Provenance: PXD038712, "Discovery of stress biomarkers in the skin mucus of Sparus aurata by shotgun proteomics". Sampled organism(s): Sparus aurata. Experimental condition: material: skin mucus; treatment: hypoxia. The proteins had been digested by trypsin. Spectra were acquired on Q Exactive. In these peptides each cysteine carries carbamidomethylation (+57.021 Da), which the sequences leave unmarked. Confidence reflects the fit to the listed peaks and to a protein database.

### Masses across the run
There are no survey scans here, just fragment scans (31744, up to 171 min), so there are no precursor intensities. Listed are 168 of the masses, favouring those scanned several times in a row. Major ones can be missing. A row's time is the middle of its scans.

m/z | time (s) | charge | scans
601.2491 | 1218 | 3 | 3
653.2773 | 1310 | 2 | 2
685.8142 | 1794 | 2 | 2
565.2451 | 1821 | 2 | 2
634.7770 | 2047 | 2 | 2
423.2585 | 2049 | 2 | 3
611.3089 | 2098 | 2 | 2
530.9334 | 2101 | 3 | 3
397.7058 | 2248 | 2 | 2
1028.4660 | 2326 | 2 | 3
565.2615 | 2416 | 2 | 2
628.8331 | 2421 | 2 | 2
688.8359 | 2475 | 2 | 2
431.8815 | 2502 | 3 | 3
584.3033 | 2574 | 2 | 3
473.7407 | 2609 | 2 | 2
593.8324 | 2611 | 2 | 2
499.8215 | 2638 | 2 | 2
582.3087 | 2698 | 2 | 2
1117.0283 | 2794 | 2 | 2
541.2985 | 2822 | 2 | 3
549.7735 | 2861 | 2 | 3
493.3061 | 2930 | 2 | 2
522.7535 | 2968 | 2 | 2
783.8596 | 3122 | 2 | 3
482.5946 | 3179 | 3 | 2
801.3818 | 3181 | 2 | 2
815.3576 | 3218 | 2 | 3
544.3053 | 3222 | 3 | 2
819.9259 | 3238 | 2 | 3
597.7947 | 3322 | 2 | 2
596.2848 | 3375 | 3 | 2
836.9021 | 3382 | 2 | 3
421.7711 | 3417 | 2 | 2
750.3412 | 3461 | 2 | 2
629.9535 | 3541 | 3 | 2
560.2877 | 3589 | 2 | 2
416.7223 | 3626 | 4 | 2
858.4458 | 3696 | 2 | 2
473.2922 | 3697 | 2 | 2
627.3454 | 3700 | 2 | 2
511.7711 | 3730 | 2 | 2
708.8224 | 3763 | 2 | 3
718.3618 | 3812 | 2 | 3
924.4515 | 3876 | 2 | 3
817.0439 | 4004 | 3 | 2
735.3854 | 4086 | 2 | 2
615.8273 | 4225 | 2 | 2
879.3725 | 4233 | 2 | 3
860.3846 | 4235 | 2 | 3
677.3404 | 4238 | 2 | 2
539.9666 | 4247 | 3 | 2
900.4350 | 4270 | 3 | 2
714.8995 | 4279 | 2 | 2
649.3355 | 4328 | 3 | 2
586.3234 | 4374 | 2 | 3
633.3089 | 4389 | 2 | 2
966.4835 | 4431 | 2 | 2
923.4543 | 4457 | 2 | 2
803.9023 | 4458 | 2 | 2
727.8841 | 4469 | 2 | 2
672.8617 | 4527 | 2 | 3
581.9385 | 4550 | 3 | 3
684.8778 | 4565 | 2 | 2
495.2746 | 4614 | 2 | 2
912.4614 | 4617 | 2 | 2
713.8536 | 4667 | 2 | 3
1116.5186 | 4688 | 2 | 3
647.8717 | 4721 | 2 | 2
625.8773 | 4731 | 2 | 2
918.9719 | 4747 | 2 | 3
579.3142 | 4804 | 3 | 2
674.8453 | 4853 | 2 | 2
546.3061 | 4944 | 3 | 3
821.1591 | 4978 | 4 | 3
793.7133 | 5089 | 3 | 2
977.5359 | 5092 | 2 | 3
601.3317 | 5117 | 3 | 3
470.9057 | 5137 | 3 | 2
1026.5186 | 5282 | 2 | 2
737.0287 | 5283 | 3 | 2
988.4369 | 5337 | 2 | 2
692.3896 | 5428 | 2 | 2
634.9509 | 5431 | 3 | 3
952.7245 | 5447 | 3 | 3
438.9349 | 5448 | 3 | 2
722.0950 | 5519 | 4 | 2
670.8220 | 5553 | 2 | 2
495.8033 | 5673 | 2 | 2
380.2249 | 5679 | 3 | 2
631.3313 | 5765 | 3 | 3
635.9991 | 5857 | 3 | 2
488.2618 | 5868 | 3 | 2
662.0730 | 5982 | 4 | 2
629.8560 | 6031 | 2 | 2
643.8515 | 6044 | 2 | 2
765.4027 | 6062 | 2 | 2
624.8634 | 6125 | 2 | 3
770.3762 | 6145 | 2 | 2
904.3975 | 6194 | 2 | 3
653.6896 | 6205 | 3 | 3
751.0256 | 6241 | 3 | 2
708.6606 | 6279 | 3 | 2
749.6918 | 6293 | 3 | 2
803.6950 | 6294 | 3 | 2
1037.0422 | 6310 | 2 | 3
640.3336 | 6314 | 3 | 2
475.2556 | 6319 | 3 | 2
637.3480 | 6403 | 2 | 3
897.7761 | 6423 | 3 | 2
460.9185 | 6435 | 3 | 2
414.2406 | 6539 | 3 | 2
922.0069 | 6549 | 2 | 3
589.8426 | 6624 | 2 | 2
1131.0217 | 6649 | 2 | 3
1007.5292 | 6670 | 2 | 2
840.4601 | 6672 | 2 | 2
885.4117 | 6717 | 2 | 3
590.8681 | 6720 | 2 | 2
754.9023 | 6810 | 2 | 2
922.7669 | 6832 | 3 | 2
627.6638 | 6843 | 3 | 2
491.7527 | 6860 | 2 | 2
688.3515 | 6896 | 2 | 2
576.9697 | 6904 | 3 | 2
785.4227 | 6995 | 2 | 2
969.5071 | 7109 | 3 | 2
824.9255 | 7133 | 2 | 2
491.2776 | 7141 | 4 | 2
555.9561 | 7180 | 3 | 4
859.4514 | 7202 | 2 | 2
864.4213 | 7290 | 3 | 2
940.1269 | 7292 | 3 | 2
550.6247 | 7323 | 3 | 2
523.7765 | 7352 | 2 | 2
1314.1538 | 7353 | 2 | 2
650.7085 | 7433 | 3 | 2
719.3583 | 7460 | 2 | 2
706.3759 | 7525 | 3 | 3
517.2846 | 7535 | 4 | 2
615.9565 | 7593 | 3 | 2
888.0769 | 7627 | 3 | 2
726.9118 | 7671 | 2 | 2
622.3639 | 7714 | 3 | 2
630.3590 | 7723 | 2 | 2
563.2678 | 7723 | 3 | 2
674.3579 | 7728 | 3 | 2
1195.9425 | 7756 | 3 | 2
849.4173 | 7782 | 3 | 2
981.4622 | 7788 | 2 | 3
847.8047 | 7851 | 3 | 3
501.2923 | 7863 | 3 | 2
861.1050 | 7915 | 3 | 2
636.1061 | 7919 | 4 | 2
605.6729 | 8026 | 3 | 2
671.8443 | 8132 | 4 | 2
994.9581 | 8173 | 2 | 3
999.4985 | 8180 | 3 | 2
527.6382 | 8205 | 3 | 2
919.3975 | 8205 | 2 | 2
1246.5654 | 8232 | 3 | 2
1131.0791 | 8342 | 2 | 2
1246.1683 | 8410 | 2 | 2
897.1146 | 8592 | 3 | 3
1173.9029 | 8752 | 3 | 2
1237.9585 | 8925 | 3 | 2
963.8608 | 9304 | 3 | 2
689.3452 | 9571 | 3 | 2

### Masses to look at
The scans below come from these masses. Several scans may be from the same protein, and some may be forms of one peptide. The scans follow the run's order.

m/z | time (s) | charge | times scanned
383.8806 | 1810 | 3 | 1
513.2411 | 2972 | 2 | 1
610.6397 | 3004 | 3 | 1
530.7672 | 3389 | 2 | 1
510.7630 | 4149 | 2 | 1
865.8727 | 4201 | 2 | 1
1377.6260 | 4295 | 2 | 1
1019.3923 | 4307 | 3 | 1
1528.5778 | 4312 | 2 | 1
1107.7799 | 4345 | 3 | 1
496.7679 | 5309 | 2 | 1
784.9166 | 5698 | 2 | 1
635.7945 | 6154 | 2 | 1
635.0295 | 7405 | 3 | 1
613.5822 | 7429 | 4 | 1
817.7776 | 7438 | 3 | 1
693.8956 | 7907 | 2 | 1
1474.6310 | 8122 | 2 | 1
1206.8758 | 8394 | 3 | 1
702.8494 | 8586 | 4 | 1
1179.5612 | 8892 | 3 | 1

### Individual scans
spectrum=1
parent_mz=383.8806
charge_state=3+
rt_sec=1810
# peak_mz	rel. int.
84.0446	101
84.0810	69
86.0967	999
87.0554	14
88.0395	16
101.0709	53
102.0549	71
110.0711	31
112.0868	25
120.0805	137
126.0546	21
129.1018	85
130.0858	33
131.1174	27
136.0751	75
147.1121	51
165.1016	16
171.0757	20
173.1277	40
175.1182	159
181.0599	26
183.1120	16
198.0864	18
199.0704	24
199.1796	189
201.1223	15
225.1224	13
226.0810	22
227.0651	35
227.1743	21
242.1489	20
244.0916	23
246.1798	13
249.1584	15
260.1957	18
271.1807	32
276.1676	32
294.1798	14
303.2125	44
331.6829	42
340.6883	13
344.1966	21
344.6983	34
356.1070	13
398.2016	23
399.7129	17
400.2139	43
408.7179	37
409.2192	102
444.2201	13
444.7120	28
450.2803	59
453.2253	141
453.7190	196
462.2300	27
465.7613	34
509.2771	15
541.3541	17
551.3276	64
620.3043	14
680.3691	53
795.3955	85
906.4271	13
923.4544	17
Leading candidate: LIQDETFKR (confidence 99%)
Protein: Envoplakin-like (LOC115575925, A0A671TZM8)
Assigned peaks:
* 175.1182 = y1
* 303.2125 = y2
* 450.2803 = y3
* 551.3276 = y4
* 276.1676 = y4^2
* 680.3691 = y5
* 340.6883 = y5^2
* 795.3955 = y6
* 398.2016 = y6^2
* 923.4544 = y7
* 462.2300 = y7^2
* 227.1743 = b2
* 331.6829 = y5-H2O^2
* 906.4271 = y7-NH3
* 453.2253 = y7-H2O^2
* 453.7190 = y7-NH3^2
* 199.1796 = a2
* 242.1489 = internal-IQ
* 244.0916 = internal-QD
* 84.0446 = immonium E-H2O
* 84.0810 = immonium K-NH3
* 86.0967 = immonium L/I
* 88.0395 = immonium D
* 101.0709 = immonium Q
* 102.0549 = immonium E
* 112.0868 = immonium R-NH3
* 120.0805 = immonium F

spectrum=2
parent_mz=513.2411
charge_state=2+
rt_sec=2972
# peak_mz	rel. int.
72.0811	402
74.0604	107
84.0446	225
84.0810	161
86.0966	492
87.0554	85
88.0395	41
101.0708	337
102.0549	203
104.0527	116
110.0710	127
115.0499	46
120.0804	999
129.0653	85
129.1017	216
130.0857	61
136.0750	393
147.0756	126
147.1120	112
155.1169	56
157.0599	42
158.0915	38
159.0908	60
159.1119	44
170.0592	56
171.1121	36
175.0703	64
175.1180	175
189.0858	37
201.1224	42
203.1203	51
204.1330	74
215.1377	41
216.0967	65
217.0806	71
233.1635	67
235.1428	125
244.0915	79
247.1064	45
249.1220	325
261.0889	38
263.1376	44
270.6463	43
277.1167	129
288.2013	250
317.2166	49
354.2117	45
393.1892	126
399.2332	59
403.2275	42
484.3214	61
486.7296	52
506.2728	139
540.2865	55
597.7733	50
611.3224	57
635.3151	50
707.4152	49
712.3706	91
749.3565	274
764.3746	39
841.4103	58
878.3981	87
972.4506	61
Leading candidate: FENELSMR (confidence 80%); FENELAM(ox)R (confidence 20%)
Protein: Keratin, type I cytoskeletal 13-like (LOC115576003, A0A671WE89) (or a close relative), if the peptide is right
Assigned peaks for the leading candidate:
* 175.1180 = y1
* 393.1892 = y3
* 506.2728 = y4
* 635.3151 = y5
* 749.3565 = y6
* 878.3981 = y7
* 277.1167 = b2
* 158.0915 = y1-NH3
* 249.1220 = a2
* 84.0446 = immonium E-H2O
* 86.0966 = immonium L/I
* 87.0554 = immonium N
* 102.0549 = immonium E
* 104.0527 = immonium M
* 120.0804 = immonium F
Another precursor seems to contribute: SSQYVMETAHDLR/3 at m/z 512.91, with b2 175.0703, y2 288.2013, y3 403.2275, y4 540.2865, y5 611.3224, y6 712.3706, y7 841.4103, y8 972.4506

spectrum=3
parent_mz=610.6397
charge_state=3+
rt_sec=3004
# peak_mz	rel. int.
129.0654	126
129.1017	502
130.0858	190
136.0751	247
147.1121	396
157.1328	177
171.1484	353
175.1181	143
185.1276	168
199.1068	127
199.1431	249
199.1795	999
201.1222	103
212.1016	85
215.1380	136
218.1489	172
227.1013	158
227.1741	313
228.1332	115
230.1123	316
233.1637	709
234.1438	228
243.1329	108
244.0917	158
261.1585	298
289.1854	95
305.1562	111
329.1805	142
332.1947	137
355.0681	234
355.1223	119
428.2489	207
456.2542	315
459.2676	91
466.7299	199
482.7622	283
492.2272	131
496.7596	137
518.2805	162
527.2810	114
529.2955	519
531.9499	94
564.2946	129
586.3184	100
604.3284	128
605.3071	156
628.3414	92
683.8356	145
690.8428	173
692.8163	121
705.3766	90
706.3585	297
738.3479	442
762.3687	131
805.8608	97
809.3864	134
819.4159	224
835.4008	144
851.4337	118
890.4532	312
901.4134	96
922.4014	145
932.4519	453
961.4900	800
Leading candidate: VVTQVQQDPETLEESK (confidence 99%)
Protein: Envoplakin-like (LOC115575925, A0A671TZM8)
Assigned peaks:
* 147.1121 = y1
* 234.1438 = y2
* 492.2272 = y4
* 605.3071 = y5
* 706.3585 = y6
* 835.4008 = y7
* 932.4519 = y8
* 466.7299 = y8^2
* 199.1431 = b2
* 428.2489 = b4
* 129.1017 = y1-H2O
* 130.0858 = y1-NH3
* 171.1484 = a2
* 329.1805 = internal-VTQ

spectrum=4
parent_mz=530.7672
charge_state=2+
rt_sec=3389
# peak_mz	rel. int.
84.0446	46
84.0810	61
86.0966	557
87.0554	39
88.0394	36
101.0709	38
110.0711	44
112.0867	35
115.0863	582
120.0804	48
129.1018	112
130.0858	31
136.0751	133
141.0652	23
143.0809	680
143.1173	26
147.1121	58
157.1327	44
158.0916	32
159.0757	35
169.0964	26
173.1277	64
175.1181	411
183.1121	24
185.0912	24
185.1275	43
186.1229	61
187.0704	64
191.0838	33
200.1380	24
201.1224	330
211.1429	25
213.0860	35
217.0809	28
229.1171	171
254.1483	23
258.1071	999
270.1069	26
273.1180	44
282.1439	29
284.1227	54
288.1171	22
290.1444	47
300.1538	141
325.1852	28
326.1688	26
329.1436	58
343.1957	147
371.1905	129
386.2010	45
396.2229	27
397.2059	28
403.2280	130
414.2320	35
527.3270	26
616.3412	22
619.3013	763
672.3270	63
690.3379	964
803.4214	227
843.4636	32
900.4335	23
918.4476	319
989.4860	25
Leading candidate: AADLASELDR (confidence 99%)
Protein: Envoplakin-like (LOC115575925, A0A671TZM8)
Assigned peaks:
* 175.1181 = y1
* 290.1444 = y2
* 403.2280 = y3
* 619.3013 = y5
* 690.3379 = y6
* 803.4214 = y7
* 918.4476 = y8
* 989.4860 = y9
* 143.0809 = b2
* 258.1071 = b3
* 371.1905 = b4
* 158.0916 = y1-NH3
* 273.1180 = y2-NH3
* 386.2010 = y3-NH3
* 672.3270 = y6-H2O
* 900.4335 = y8-H2O
* 115.0863 = a2
* 343.1957 = a4
* 141.0652 = internal-AS-H2O
* 157.1327 = internal-LA-CO
* 159.0757 = internal-AS
* 185.1275 = internal-LA
* 187.0704 = internal-AD
* 201.1224 = internal-DL-CO
* 217.0809 = internal-SE
* 229.1171 = internal-DL
* 270.1069 = internal-ASE-H2O
* 288.1171 = internal-ASE
* 300.1538 = internal-ADL
* 84.0446 = immonium E-H2O
* 86.0966 = immonium L/I
* 88.0394 = immonium D
* 112.0867 = immonium R-NH3

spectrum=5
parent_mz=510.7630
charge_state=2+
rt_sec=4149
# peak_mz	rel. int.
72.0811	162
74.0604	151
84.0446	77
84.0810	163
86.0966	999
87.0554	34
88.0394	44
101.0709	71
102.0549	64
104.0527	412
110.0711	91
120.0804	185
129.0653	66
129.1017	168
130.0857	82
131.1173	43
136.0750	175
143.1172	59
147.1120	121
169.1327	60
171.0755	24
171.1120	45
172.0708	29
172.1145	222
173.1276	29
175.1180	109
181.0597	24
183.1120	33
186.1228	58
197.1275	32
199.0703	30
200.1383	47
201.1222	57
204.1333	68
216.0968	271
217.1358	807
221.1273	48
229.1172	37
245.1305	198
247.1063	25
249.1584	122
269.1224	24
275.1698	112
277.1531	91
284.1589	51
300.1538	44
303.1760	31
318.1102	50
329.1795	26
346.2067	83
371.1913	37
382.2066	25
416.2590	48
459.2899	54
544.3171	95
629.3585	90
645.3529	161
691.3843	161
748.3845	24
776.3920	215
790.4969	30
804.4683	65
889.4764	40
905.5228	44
Leading candidate: MLMGELAAGK (confidence 99%)
Protein: Keratin, type I cytoskeletal 13-like (LOC115576003, A0A671WE89) (or a close relative)
Assigned peaks:
* 147.1120 = y1
* 204.1333 = y2
* 275.1698 = y3
* 346.2067 = y4
* 459.2899 = y5
* 645.3529 = y7
* 776.3920 = y8
* 889.4764 = y9
* 245.1305 = b2
* 129.1017 = y1-H2O
* 130.0857 = y1-NH3
* 186.1228 = y2-H2O
* 329.1795 = y4-NH3
* 217.1358 = a2
* 101.0709 = internal-AG-CO
* 129.0653 = internal-AG
* 300.1538 = internal-GEL
* 318.1102 = internal-MGE
* 371.1913 = internal-GELA
* 84.0446 = immonium E-H2O
* 84.0810 = immonium K-NH3
* 86.0966 = immonium L/I
* 102.0549 = immonium E
* 104.0527 = immonium M

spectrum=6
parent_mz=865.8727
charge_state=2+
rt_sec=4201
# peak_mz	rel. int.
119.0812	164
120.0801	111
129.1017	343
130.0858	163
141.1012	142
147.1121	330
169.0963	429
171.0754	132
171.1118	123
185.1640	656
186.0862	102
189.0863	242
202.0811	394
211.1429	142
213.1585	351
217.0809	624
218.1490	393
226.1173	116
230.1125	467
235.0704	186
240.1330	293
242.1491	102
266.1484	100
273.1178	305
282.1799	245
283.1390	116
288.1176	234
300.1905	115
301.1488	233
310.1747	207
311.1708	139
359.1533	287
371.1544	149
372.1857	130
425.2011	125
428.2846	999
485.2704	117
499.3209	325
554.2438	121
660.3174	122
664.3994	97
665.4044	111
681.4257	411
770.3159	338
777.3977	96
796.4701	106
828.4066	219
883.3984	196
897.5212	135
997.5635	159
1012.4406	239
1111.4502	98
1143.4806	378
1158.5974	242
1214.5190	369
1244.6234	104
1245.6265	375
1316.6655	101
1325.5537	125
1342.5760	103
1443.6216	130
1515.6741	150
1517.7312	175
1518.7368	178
Leading candidate: SEATQAMELSEEDYK (confidence 99%)
Protein: Thioredoxin-like 1 (TXNL1, A0A671V7N9)
Assigned peaks:
* 147.1121 = y1
* 310.1747 = y2
* 425.2011 = y3
* 554.2438 = y4
* 770.3159 = y6
* 883.3984 = y7
* 1012.4406 = y8
* 1143.4806 = y9
* 1214.5190 = y10
* 1342.5760 = y11
* 1443.6216 = y12
* 217.0809 = b2
* 288.1176 = b3
* 129.1017 = y1-H2O
* 130.0858 = y1-NH3
* 1325.5537 = y11-NH3
* 371.1544 = b4-H2O
* 189.0863 = a2
* 283.1390 = internal-ATQ-H2O
* 301.1488 = internal-ATQ
* 372.1857 = internal-ATQA

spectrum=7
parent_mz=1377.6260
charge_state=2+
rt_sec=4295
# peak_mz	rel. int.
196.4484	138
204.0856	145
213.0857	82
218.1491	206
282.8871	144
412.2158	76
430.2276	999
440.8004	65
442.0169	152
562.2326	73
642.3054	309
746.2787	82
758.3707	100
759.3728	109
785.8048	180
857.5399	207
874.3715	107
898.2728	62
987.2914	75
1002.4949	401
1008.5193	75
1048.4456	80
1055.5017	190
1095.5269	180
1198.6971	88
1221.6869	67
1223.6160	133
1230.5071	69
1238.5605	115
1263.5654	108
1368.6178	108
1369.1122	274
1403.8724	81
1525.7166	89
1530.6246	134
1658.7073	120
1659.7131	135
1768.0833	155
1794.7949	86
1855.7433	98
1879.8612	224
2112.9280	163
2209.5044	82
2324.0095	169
Leading candidate: IDDADDTKPEEWDKPENIPDPDAK with an M+1 precursor (confidence 90%)
Protein: Calreticulin (calr3b, A0A671YW03)
Assigned peaks:
* 218.1491 = y2
* 430.2276 = y4
* 642.3054 = y6
* 1095.5269 = y10
* 1223.6160 = y11
* 1879.8612 = y16
* 746.2787 = b7
* 874.3715 = b8
* 1530.6246 = b13
* 1658.7073 = b14
* 2324.0095 = b20
* 412.2158 = y4-H2O
* 213.0857 = internal-PD
* 1659.7131 = b14+i

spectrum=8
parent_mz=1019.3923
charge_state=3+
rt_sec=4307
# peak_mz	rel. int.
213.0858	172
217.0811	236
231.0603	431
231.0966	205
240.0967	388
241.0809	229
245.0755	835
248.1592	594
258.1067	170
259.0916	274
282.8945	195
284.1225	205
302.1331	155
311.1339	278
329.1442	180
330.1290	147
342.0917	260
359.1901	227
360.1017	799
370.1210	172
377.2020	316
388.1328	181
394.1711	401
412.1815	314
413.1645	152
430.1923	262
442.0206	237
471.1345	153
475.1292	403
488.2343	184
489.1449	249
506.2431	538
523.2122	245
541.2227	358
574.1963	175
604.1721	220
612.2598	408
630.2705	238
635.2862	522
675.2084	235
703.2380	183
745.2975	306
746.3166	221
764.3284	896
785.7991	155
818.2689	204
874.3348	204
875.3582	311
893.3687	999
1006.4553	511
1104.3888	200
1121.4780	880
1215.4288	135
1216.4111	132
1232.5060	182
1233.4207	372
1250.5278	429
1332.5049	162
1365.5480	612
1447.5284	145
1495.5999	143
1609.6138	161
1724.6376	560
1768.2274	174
Leading candidate: EQATEADEDDEVDDEDEDLEEEEETK (confidence 99%)
Protein: Calreticulin (calr3b, A0A671YW03)
Assigned peaks:
* 248.1592 = y2
* 377.2020 = y3
* 506.2431 = y4
* 635.2862 = y5
* 764.3284 = y6
* 893.3687 = y7
* 1006.4553 = y8
* 1121.4780 = y9
* 1250.5278 = y10
* 1365.5480 = y11
* 1609.6138 = y13
* 1724.6376 = y14
* 258.1067 = b2
* 329.1442 = b3
* 430.1923 = b4
* 630.2705 = b6
* 745.2975 = b7
* 874.3348 = b8
* 1104.3888 = b10
* 1332.5049 = b12
* 1447.5284 = b13
* 359.1901 = y3-H2O
* 488.2343 = y4-H2O
* 746.3166 = y6-H2O
* 875.3582 = y7-H2O
* 1232.5060 = y10-H2O
* 240.0967 = b2-H2O
* 241.0809 = b2-NH3
* 311.1339 = b3-H2O
* 412.1815 = b4-H2O
* 413.1645 = b4-NH3
* 541.2227 = b5-H2O
* 612.2598 = b6-H2O
* 1215.4288 = b11-H2O
* 1216.4111 = b11-NH3
* 213.0858 = internal-TE-H2O
* 217.0811 = internal-DE-CO
* 231.0603 = internal-DD
* 231.0966 = internal-TE
* 245.0755 = internal-DE
* 259.0916 = internal-EE
* 284.1225 = internal-ATE-H2O
* 302.1331 = internal-ATE
* 330.1290 = internal-VDD
* 342.0917 = internal-DED-H2O
* 360.1017 = internal-DED
* 370.1210 = internal-EEE-H2O
* 388.1328 = internal-EEE
* 475.1292 = internal-DEDD
* 489.1449 = internal-EDDE

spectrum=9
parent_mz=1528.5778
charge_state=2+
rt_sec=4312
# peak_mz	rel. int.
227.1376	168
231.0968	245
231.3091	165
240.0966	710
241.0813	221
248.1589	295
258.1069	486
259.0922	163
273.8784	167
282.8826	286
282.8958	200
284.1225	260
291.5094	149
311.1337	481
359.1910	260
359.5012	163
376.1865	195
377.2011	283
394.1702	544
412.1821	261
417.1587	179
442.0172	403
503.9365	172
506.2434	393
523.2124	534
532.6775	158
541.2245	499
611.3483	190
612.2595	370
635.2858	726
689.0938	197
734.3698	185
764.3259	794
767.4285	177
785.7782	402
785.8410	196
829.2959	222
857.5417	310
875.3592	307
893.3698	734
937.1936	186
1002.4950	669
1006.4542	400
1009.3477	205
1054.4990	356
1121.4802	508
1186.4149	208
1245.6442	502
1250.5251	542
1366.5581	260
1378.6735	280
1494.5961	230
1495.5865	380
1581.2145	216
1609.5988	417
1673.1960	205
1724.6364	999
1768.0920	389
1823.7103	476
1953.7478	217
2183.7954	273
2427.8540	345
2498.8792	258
Same neutral mass as scan 8, in a different charge state and at about the same time. Recurring here: that scan's y4, y5, y6, y7, y8, y9, y10 and y14.
Leading candidate: EQATEADEDDEVDDEDEDLEEEEETK (confidence 99%)
Protein: Calreticulin (calr3b, A0A671YW03)
Assigned peaks:
* 248.1589 = y2
* 377.2011 = y3
* 506.2434 = y4
* 635.2858 = y5
* 764.3259 = y6
* 893.3698 = y7
* 1006.4542 = y8
* 1121.4802 = y9
* 1250.5251 = y10
* 1494.5961 = y12
* 1724.6364 = y14
* 1823.7103 = y15
* 258.1069 = b2
* 359.1910 = y3-H2O
* 875.3592 = y7-H2O
* 240.0966 = b2-H2O
* 241.0813 = b2-NH3
* 311.1337 = b3-H2O
* 412.1821 = b4-H2O
* 541.2245 = b5-H2O
* 612.2595 = b6-H2O
* 231.0968 = internal-TE
* 259.0922 = internal-EE
* 417.1587 = internal-TEAD
* 1495.5865 = y12+i

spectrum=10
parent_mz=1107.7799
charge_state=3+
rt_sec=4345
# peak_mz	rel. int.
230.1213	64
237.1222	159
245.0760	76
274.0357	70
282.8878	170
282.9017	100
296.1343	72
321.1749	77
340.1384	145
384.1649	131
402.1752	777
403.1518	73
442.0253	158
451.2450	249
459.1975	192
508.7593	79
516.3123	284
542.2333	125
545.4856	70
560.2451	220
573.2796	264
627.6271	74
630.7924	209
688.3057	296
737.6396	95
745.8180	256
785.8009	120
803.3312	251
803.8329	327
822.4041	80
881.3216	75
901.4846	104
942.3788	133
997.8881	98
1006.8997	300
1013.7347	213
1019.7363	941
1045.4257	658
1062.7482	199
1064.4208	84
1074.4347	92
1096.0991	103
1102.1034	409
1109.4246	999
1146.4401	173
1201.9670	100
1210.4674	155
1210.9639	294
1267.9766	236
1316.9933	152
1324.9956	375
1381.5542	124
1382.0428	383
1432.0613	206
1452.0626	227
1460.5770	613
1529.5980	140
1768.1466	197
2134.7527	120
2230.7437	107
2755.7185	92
Leading candidate: TYHGTLNDEYDEYDDDDDEDRNDEVIR (confidence 99%)
Protein: Envoplakin-like (LOC115575925, A0A671TZM8)
Assigned peaks:
* 516.3123 = y4
* 901.4846 = y7
* 451.2450 = y7^2
* 508.7593 = y8^2
* 573.2796 = y9^2
* 630.7924 = y10^2
* 688.3057 = y11^2
* 745.8180 = y12^2
* 803.3312 = y13^2
* 942.3788 = y15^2
* 1006.8997 = y16^2
* 1064.4208 = y17^2
* 1210.4674 = y19^2
* 1267.9766 = y20^2
* 1324.9956 = y21^2
* 1432.0613 = y23^2
* 1460.5770 = y24^2
* 1019.7363 = y25^3
* 402.1752 = b3
* 459.1975 = b4
* 560.2451 = b5
* 997.8881 = y16-H2O^2
* 1452.0626 = y24-NH3^2
* 384.1649 = b3-H2O
* 542.2333 = b5-H2O
* 237.1222 = a2
* 1102.1034 = prec-NH3^3
* 245.0760 = internal-DE
* 296.1343 = internal-HGT
* 803.8329 = y13^2+i
* 1210.9639 = y19^2+i

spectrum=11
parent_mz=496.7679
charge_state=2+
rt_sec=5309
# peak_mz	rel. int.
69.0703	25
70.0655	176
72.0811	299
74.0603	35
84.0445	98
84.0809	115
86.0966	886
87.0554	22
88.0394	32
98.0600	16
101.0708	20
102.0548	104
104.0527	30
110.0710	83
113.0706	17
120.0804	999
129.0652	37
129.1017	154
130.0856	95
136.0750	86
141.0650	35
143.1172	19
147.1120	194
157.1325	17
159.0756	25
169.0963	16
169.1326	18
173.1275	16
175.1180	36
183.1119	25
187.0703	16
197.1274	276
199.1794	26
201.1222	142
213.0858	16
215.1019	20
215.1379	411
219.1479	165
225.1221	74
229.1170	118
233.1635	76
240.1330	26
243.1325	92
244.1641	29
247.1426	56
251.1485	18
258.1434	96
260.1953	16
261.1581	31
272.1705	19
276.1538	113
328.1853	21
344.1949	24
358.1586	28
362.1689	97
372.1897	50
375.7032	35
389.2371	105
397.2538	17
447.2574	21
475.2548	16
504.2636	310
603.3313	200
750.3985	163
Leading candidate: ELFVDLEK (confidence 99%)
Protein: Envoplakin-like (LOC115575925, A0A671TZM8)
Assigned peaks:
* 147.1120 = y1
* 276.1538 = y2
* 389.2371 = y3
* 504.2636 = y4
* 603.3313 = y5
* 750.3985 = y6
* 375.7032 = y6^2
* 243.1325 = b2
* 129.1017 = y1-H2O
* 130.0856 = y1-NH3
* 258.1434 = y2-H2O
* 225.1221 = b2-H2O
* 372.1897 = b3-H2O
* 102.0548 = a1
* 215.1379 = a2
* 201.1222 = internal-DL-CO
* 215.1019 = internal-VD
* 219.1479 = internal-FV-CO
* 229.1170 = internal-DL
* 233.1635 = internal-LF-CO
* 247.1426 = internal-FV
* 261.1581 = internal-LF
* 328.1853 = internal-VDL
* 358.1586 = internal-DLE
* 362.1689 = internal-FVD
* 475.2548 = internal-LFVD
* 72.0811 = immonium V
* 84.0445 = immonium E-H2O
* 84.0809 = immonium K-NH3
* 86.0966 = immonium L/I
* 88.0394 = immonium D
* 120.0804 = immonium F

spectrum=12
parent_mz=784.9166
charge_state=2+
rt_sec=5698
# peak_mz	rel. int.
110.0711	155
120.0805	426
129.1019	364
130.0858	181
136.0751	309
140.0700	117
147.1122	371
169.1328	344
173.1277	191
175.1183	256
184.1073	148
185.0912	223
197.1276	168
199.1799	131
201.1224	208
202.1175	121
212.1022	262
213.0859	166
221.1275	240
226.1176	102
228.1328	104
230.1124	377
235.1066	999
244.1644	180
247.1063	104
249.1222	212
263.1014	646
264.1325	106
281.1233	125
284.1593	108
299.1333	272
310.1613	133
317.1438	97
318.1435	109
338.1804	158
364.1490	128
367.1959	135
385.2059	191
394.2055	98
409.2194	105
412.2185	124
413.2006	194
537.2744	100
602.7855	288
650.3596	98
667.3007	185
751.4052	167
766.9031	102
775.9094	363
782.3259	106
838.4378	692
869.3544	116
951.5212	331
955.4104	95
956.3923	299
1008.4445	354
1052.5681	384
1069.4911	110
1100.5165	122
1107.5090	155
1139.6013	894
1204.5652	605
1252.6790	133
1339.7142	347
Leading candidate: QTSISTLSTIQFSR (confidence 99%)
Protein: Envoplakin-like (LOC115575925, A0A671TZM8)
Assigned peaks:
* 175.1183 = y1
* 409.2194 = y3
* 537.2744 = y4
* 650.3596 = y5
* 751.4052 = y6
* 838.4378 = y7
* 951.5212 = y8
* 1052.5681 = y9
* 1139.6013 = y10
* 1252.6790 = y11
* 1339.7142 = y12
* 230.1124 = b2
* 317.1438 = b3
* 212.1022 = b2-H2O
* 213.0859 = b2-NH3
* 299.1333 = b3-H2O
* 412.2185 = b4-H2O
* 413.2006 = b4-NH3
* 202.1175 = a2
* 775.9094 = prec-H2O^2
* 120.0805 = immonium F

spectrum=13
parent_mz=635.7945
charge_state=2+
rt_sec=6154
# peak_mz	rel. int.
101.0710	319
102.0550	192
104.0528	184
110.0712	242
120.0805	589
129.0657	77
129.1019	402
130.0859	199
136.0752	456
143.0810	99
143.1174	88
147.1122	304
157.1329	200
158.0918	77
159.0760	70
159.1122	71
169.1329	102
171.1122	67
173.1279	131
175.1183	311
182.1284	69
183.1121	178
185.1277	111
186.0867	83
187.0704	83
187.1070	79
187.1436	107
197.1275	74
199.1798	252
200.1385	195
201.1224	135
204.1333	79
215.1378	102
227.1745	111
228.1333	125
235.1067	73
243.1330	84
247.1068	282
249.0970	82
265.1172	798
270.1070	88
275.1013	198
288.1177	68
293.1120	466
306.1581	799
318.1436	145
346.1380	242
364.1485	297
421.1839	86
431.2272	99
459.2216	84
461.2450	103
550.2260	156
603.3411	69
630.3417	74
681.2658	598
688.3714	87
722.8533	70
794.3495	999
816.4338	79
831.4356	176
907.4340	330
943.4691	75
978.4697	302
Leading candidate: EYAILMEDMR (confidence 99%)
Protein: Envoplakin-like (LOC115575925, A0A671TZM8)
Assigned peaks:
* 175.1183 = y1
* 306.1581 = y2
* 421.1839 = y3
* 550.2260 = y4
* 681.2658 = y5
* 794.3495 = y6
* 907.4340 = y7
* 978.4697 = y8
* 293.1120 = b2
* 364.1485 = b3
* 158.0918 = y1-NH3
* 275.1013 = b2-H2O
* 346.1380 = b3-H2O
* 459.2216 = b4-H2O
* 102.0550 = a1
* 265.1172 = a2
* 157.1329 = internal-AI-CO
* 185.1277 = internal-AI
* 199.1798 = internal-IL-CO
* 227.1745 = internal-IL
* 235.1067 = internal-YA
* 104.0528 = immonium M
* 136.0752 = immonium Y

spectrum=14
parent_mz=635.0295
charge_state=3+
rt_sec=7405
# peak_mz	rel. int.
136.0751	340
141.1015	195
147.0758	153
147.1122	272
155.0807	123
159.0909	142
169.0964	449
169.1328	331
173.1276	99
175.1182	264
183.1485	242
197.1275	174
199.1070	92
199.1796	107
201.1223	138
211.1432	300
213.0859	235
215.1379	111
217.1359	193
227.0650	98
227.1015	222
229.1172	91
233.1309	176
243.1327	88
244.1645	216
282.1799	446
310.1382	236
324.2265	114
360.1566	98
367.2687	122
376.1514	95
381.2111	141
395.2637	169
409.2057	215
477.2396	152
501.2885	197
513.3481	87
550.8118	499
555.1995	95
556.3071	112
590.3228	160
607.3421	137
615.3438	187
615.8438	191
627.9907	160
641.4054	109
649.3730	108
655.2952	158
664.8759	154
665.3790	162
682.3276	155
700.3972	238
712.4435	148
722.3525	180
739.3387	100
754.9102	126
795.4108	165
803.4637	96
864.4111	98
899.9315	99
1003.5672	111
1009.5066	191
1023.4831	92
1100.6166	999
Leading candidate: APLLPDPVPGSFAQIRPK (confidence 99%)
Protein: RNA-binding protein 14 (LOC115594122, A0A671VI61)
Assigned peaks:
* 147.1122 = y1
* 244.1645 = y2
* 513.3481 = y4
* 641.4054 = y5
* 712.4435 = y6
* 1003.5672 = y9
* 1100.6166 = y10
* 550.8118 = y10^2
* 754.9102 = y14^2
* 169.0964 = b2
* 282.1799 = b3
* 395.2637 = b4
* 607.3421 = b6
* 803.4637 = b8
* 141.1015 = a2
* 367.2687 = a4
* 310.1382 = internal-PDP
* 324.2265 = internal-PLL
* 409.2057 = internal-PDPV

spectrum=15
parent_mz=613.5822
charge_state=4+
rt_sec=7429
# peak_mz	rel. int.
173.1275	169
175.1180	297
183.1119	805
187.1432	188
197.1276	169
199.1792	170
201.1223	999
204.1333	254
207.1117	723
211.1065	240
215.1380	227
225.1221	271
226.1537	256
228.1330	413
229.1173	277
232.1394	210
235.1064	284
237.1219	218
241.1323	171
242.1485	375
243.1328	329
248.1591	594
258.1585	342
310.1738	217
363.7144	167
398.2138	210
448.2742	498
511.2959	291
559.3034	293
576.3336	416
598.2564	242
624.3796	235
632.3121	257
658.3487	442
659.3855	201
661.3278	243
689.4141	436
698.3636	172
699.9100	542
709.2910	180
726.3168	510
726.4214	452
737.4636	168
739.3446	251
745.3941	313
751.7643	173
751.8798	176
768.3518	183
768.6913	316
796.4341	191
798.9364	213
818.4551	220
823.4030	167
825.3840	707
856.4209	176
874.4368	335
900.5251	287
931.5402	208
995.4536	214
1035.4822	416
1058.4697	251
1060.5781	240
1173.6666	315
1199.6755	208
Leading candidate: EVVQYYRDPKLELELQSLTK (confidence 99%)
Protein: Envoplakin-like (LOC115575925, A0A671TZM8)
Assigned peaks:
* 248.1591 = y2
* 448.2742 = y4
* 576.3336 = y5
* 689.4141 = y6
* 818.4551 = y7
* 931.5402 = y8
* 1060.5781 = y9
* 1173.6666 = y10
* 699.9100 = y12^2
* 229.1173 = b2
* 559.3034 = y5-NH3
* 211.1065 = b2-H2O
* 310.1738 = b3-H2O
* 1035.4822 = b8-H2O
* 751.8798 = b12-H2O^2
* 201.1223 = a2
* 598.2564 = internal-YYRD
Another precursor seems to contribute: FSGGLEDVSREDFHELFSGHGK/4 at m/z 613.29, with y2 204.1333, b2 235.1064, y4 398.2138, y6 632.3121, y7 745.3941, y8 874.4368

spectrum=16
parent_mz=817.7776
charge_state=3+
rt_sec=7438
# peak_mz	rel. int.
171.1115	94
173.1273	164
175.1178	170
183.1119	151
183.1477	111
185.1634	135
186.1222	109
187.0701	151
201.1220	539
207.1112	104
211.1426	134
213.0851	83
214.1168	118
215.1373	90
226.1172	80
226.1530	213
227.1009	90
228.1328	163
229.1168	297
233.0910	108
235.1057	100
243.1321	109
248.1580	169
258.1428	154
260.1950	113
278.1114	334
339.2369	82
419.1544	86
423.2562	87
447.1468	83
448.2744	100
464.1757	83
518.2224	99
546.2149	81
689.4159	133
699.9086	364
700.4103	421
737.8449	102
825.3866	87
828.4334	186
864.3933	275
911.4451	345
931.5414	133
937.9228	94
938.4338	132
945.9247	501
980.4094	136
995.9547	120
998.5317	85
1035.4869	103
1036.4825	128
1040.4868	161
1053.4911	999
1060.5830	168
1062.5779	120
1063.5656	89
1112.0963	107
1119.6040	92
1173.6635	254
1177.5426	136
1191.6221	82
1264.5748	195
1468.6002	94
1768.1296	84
Same neutral mass as scan 15, at another charge and at about the same time. Shared peaks include scan 15's b2, y2, y4, y6, y8, y9, y10 and y12^2.
Leading candidate: EVVQYYRDPKLELELQSLTK (confidence 99%)
Protein: Envoplakin-like (LOC115575925, A0A671TZM8)
Assigned peaks:
* 248.1580 = y2
* 448.2744 = y4
* 689.4159 = y6
* 931.5414 = y8
* 1060.5830 = y9
* 1173.6635 = y10
* 699.9086 = y12^2
* 998.5317 = y16^2
* 1112.0963 = y18^2
* 229.1168 = b2
* 1053.4911 = b8
* 1035.4869 = b8-H2O
* 201.1220 = a2
* 339.2369 = internal-PKL
* 700.4103 = y12^2+i
* 1036.4825 = b8-H2O+i
Another precursor seems to contribute: GEYNVYSTFQSHEPEFDYLK/3 at m/z 818.37, with b2 187.0701, y2 260.1950, y3 423.2562, b4 464.1757, y7 911.4451, y8 1040.4868, y9 1177.5426, y10 1264.5748

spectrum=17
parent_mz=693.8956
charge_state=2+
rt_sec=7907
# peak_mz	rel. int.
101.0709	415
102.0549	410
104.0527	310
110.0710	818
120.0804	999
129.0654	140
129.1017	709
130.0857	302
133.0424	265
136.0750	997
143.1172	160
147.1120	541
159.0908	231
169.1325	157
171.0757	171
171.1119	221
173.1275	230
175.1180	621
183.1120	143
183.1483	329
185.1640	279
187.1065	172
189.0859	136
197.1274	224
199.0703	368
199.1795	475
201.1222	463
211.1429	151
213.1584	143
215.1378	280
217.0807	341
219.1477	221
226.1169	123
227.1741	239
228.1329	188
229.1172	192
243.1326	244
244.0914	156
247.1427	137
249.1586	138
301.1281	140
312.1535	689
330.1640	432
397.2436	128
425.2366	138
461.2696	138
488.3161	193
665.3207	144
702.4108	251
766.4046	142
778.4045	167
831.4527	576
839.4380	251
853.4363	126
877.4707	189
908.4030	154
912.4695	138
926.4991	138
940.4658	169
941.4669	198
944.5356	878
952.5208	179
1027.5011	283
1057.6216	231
Leading candidate: ESLIIELQNSIK (confidence 99%)
Protein: Envoplakin-like (LOC115575925, A0A671TZM8)
Assigned peaks:
* 147.1120 = y1
* 461.2696 = y4
* 702.4108 = y6
* 831.4527 = y7
* 944.5356 = y8
* 1057.6216 = y9
* 217.0807 = b2
* 330.1640 = b3
* 129.1017 = y1-H2O
* 130.0857 = y1-NH3
* 199.0703 = b2-H2O
* 312.1535 = b3-H2O
* 425.2366 = b4-H2O
* 102.0549 = a1
* 189.0859 = a2
* 101.0709 = immonium Q

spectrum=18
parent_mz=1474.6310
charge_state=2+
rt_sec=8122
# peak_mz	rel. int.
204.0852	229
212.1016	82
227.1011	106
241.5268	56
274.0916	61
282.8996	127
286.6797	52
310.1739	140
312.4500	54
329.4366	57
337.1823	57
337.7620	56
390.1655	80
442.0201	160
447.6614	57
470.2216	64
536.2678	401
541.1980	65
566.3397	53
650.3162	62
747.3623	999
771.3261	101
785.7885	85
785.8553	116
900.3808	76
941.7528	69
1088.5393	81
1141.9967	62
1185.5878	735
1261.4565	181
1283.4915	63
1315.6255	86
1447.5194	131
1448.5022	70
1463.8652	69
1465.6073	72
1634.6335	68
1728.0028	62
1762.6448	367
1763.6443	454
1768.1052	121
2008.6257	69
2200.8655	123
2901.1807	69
Leading candidate: KPEDWDEDMDGEWEPPMIPNPEYK with an M+1 precursor (confidence 90%)
Protein: Calreticulin (calr3b, A0A671YW03)
Assigned peaks:
* 310.1739 = y2
* 536.2678 = y4
* 650.3162 = y5
* 747.3623 = y6
* 1088.5393 = y9
* 1185.5878 = y10
* 470.2216 = b4
* 771.3261 = b6
* 1261.4565 = b10
* 1447.5194 = b12
* 1762.6448 = b14
* 2200.8655 = b18
* 337.1823 = b3-H2O
* 1465.6073 = prec-NH3^2
* 212.1016 = internal-PN
* 227.1011 = internal-PE
* 390.1655 = internal-PEY
* 1763.6443 = b14+i

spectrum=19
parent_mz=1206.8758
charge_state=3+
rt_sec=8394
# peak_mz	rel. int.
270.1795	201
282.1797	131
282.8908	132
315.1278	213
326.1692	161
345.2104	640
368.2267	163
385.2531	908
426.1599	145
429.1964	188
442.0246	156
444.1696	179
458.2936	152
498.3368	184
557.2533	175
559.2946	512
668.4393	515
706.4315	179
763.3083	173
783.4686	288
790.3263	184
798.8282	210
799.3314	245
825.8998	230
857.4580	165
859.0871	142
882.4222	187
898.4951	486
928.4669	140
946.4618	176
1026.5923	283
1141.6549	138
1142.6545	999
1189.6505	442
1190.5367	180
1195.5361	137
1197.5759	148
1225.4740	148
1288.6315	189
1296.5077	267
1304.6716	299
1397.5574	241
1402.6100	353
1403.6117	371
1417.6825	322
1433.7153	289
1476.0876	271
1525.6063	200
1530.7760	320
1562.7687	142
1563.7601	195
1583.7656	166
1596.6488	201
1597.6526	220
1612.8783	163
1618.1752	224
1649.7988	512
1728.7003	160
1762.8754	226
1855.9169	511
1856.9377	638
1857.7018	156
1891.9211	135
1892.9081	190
Leading candidate: SMGFDDAERSEATQAMELSEEDYKDDGLIPLR (confidence 99%)
Protein: Thioredoxin-like 1 (TXNL1, A0A671V7N9)
Assigned peaks:
* 385.2531 = y3
* 498.3368 = y4
* 668.4393 = y6
* 783.4686 = y7
* 898.4951 = y8
* 1026.5923 = y9
* 1189.6505 = y10
* 1304.6716 = y11
* 1433.7153 = y12
* 1562.7687 = y13
* 1649.7988 = y14
* 1762.8754 = y15
* 1891.9211 = y16
* 946.4618 = y16^2
* 1197.5759 = y21^2
* 1225.4740 = b11
* 1296.5077 = b12
* 1397.5574 = b13
* 1525.6063 = b14
* 763.3083 = b14^2
* 1596.6488 = b15
* 798.8282 = b15^2
* 1476.0876 = b26^2
* 368.2267 = y3-NH3
* 799.3314 = b15^2+i
* 1563.7601 = y13+i
* 1597.6526 = b15+i
Another precursor seems to contribute: IEGEQPEVLEEDNLDLMLPTK/2 at m/z 1206.60, with y3 345.2104, b4 429.1964, y4 458.2936, b5 557.2533, y11 1288.6315, y12 1417.6825, y16 1855.9169

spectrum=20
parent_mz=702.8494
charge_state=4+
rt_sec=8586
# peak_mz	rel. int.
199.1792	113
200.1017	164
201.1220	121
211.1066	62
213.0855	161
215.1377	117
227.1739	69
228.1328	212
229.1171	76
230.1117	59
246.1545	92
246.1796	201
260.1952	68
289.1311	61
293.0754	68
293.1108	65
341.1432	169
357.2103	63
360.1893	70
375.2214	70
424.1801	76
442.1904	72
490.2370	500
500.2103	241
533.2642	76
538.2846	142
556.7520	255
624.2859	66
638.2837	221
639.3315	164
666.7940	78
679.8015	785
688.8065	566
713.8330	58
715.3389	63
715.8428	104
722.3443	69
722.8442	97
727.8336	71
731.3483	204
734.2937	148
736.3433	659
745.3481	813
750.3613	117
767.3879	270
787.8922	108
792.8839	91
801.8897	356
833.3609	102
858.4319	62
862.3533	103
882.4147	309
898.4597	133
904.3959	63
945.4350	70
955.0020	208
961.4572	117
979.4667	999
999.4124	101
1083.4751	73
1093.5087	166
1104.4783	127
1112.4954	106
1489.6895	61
Leading candidate: CKDDELTHIYTLILNPDQTYEVK (confidence 99%)
Protein: Calreticulin (calr3b, A0A671YW03)
Assigned peaks:
* 246.1796 = y2
* 375.2214 = y3
* 538.2846 = y4
* 639.3315 = y5
* 767.3879 = y6
* 882.4147 = y7
* 979.4667 = y8
* 490.2370 = y8^2
* 1093.5087 = y9
* 289.1311 = b2
* 862.3533 = b7
* 999.4124 = b8
* 500.2103 = b8^2
* 1112.4954 = b9
* 556.7520 = b9^2
* 638.2837 = b10^2
* 688.8065 = b11^2
* 1489.6895 = b12
* 745.3481 = b12^2
* 801.8897 = b13^2
* 858.4319 = b14^2
* 357.2103 = y3-H2O
* 750.3613 = y6-NH3
* 961.4572 = y8-H2O
* 679.8015 = b11-H2O^2
* 736.3433 = b12-H2O^2
* 792.8839 = b13-H2O^2
* 199.1792 = internal-LI-CO
* 201.1220 = internal-EV-CO
* 211.1066 = internal-EV-H2O
* 213.0855 = internal-PD
* 215.1377 = internal-LT
* 227.1739 = internal-LI
* 228.1328 = internal-LN
* 229.1171 = internal-EV
* 230.1117 = internal-QT
* 293.1108 = internal-YE
* 341.1432 = internal-PDQ
* 442.1904 = internal-PDQT
* 734.2937 = internal-PDQTYE

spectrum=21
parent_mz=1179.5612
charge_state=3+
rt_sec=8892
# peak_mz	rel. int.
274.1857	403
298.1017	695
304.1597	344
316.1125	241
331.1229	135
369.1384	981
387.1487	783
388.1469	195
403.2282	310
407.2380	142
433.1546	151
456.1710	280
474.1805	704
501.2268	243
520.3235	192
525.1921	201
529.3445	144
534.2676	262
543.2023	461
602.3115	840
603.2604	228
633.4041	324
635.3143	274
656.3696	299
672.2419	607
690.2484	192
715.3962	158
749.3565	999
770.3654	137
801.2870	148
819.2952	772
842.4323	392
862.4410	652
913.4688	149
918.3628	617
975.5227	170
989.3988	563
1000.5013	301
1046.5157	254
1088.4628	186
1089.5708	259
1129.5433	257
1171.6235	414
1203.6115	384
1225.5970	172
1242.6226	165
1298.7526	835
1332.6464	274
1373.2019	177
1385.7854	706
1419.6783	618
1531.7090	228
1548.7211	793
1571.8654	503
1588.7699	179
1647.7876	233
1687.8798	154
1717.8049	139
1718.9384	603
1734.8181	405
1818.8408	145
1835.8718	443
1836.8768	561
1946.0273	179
Leading candidate: (ac)-ADSASSEEVAVIGNTDITSVESENNLINTMVER (confidence 99%)
Protein: Sorting nexin 4 (SNX4, A0A671Z4G3)
Assigned peaks:
* 304.1597 = y2
* 403.2282 = y3
* 534.2676 = y4
* 635.3143 = y5
* 749.3565 = y6
* 862.4410 = y7
* 975.5227 = y8
* 1089.5708 = y9
* 1203.6115 = y10
* 602.3115 = y10^2
* 1332.6464 = y11
* 1419.6783 = y12
* 1548.7211 = y13
* 1647.7876 = y14
* 1734.8181 = y15
* 1835.8718 = y16
* 316.1125 = b3
* 387.1487 = b4
* 474.1805 = b5
* 690.2484 = b7
* 819.2952 = b8
* 918.3628 = b9
* 989.3988 = b10
* 1088.4628 = b11
* 1531.7090 = y13-NH3
* 1717.8049 = y15-NH3
* 1818.8408 = y16-NH3
* 298.1017 = b3-H2O
* 369.1384 = b4-H2O
* 456.1710 = b5-H2O
* 543.2023 = b6-H2O
* 672.2419 = b7-H2O
* 801.2870 = b8-H2O
* 331.1229 = internal-NTD
* 388.1469 = internal-GNTD
* 433.1546 = internal-SSEE
* 1836.8768 = y16+i

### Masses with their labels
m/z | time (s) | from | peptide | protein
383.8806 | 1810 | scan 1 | LIQDETFKR | Envoplakin-like (A0A671TZM8)
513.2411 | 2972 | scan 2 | FENELSMR (uncertain) | Keratin, type I cytoskeletal 13-like (A0A671WE89) (or a close relative), if the peptide is right
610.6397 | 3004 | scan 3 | VVTQVQQDPETLEESK | Envoplakin-like (A0A671TZM8)
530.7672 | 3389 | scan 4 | AADLASELDR | Envoplakin-like (A0A671TZM8)
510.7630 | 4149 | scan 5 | MLMGELAAGK | Keratin, type I cytoskeletal 13-like (A0A671WE89) (or a close relative)
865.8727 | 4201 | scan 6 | SEATQAMELSEEDYK | TXNL1
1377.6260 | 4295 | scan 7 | IDDADDTKPEEWDKPENIPDPDAK with an M+1 precursor | calr3b
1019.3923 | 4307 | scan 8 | EQATEADEDDEVDDEDEDLEEEEETK | calr3b
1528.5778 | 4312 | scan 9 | EQATEADEDDEVDDEDEDLEEEEETK | calr3b
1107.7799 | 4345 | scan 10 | TYHGTLNDEYDEYDDDDDEDRNDEVIR | Envoplakin-like (A0A671TZM8)
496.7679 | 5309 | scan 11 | ELFVDLEK | Envoplakin-like (A0A671TZM8)
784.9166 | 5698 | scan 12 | QTSISTLSTIQFSR | Envoplakin-like (A0A671TZM8)
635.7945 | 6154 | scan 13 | EYAILMEDMR | Envoplakin-like (A0A671TZM8)
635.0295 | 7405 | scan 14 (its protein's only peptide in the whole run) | APLLPDPVPGSFAQIRPK | RNA-binding protein 14 (A0A671VI61) (rests on one peptide)
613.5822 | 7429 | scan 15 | EVVQYYRDPKLELELQSLTK | Envoplakin-like (A0A671TZM8)
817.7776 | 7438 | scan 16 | EVVQYYRDPKLELELQSLTK | Envoplakin-like (A0A671TZM8)
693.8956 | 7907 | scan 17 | ESLIIELQNSIK | Envoplakin-like (A0A671TZM8)
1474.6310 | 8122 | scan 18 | KPEDWDEDMDGEWEPPMIPNPEYK with an M+1 precursor | calr3b
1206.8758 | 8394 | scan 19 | SMGFDDAERSEATQAMELSEEDYKDDGLIPLR | TXNL1
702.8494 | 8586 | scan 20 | CKDDELTHIYTLILNPDQTYEVK | calr3b
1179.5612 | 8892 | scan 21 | (ac)-ADSASSEEVAVIGNTDITSVESENNLINTMVER | SNX4

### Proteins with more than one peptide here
- Scans 1, 3, 4, 10, 11, 12, 13, 15, 16 and 17: 9 peptides of Envoplakin-like (LOC115575925, A0A671TZM8). These scans cover residues 119-126, 198-207, 501-527, 639-667, 817-832, 844-853, 1329-1340 and 1458-1471 of its 1709 residues.
- Scans 6 and 19: 2 peptides of Thioredoxin-like 1 (TXNL1, A0A671V7N9). These scans cover residues 203-234 of its 337 residues.
- Scans 7, 8, 9, 18 and 20: 4 peptides of Calreticulin (calr3b, A0A671YW03). These scans cover residues 162-184, 224-271 and 374-399 of its 446 residues.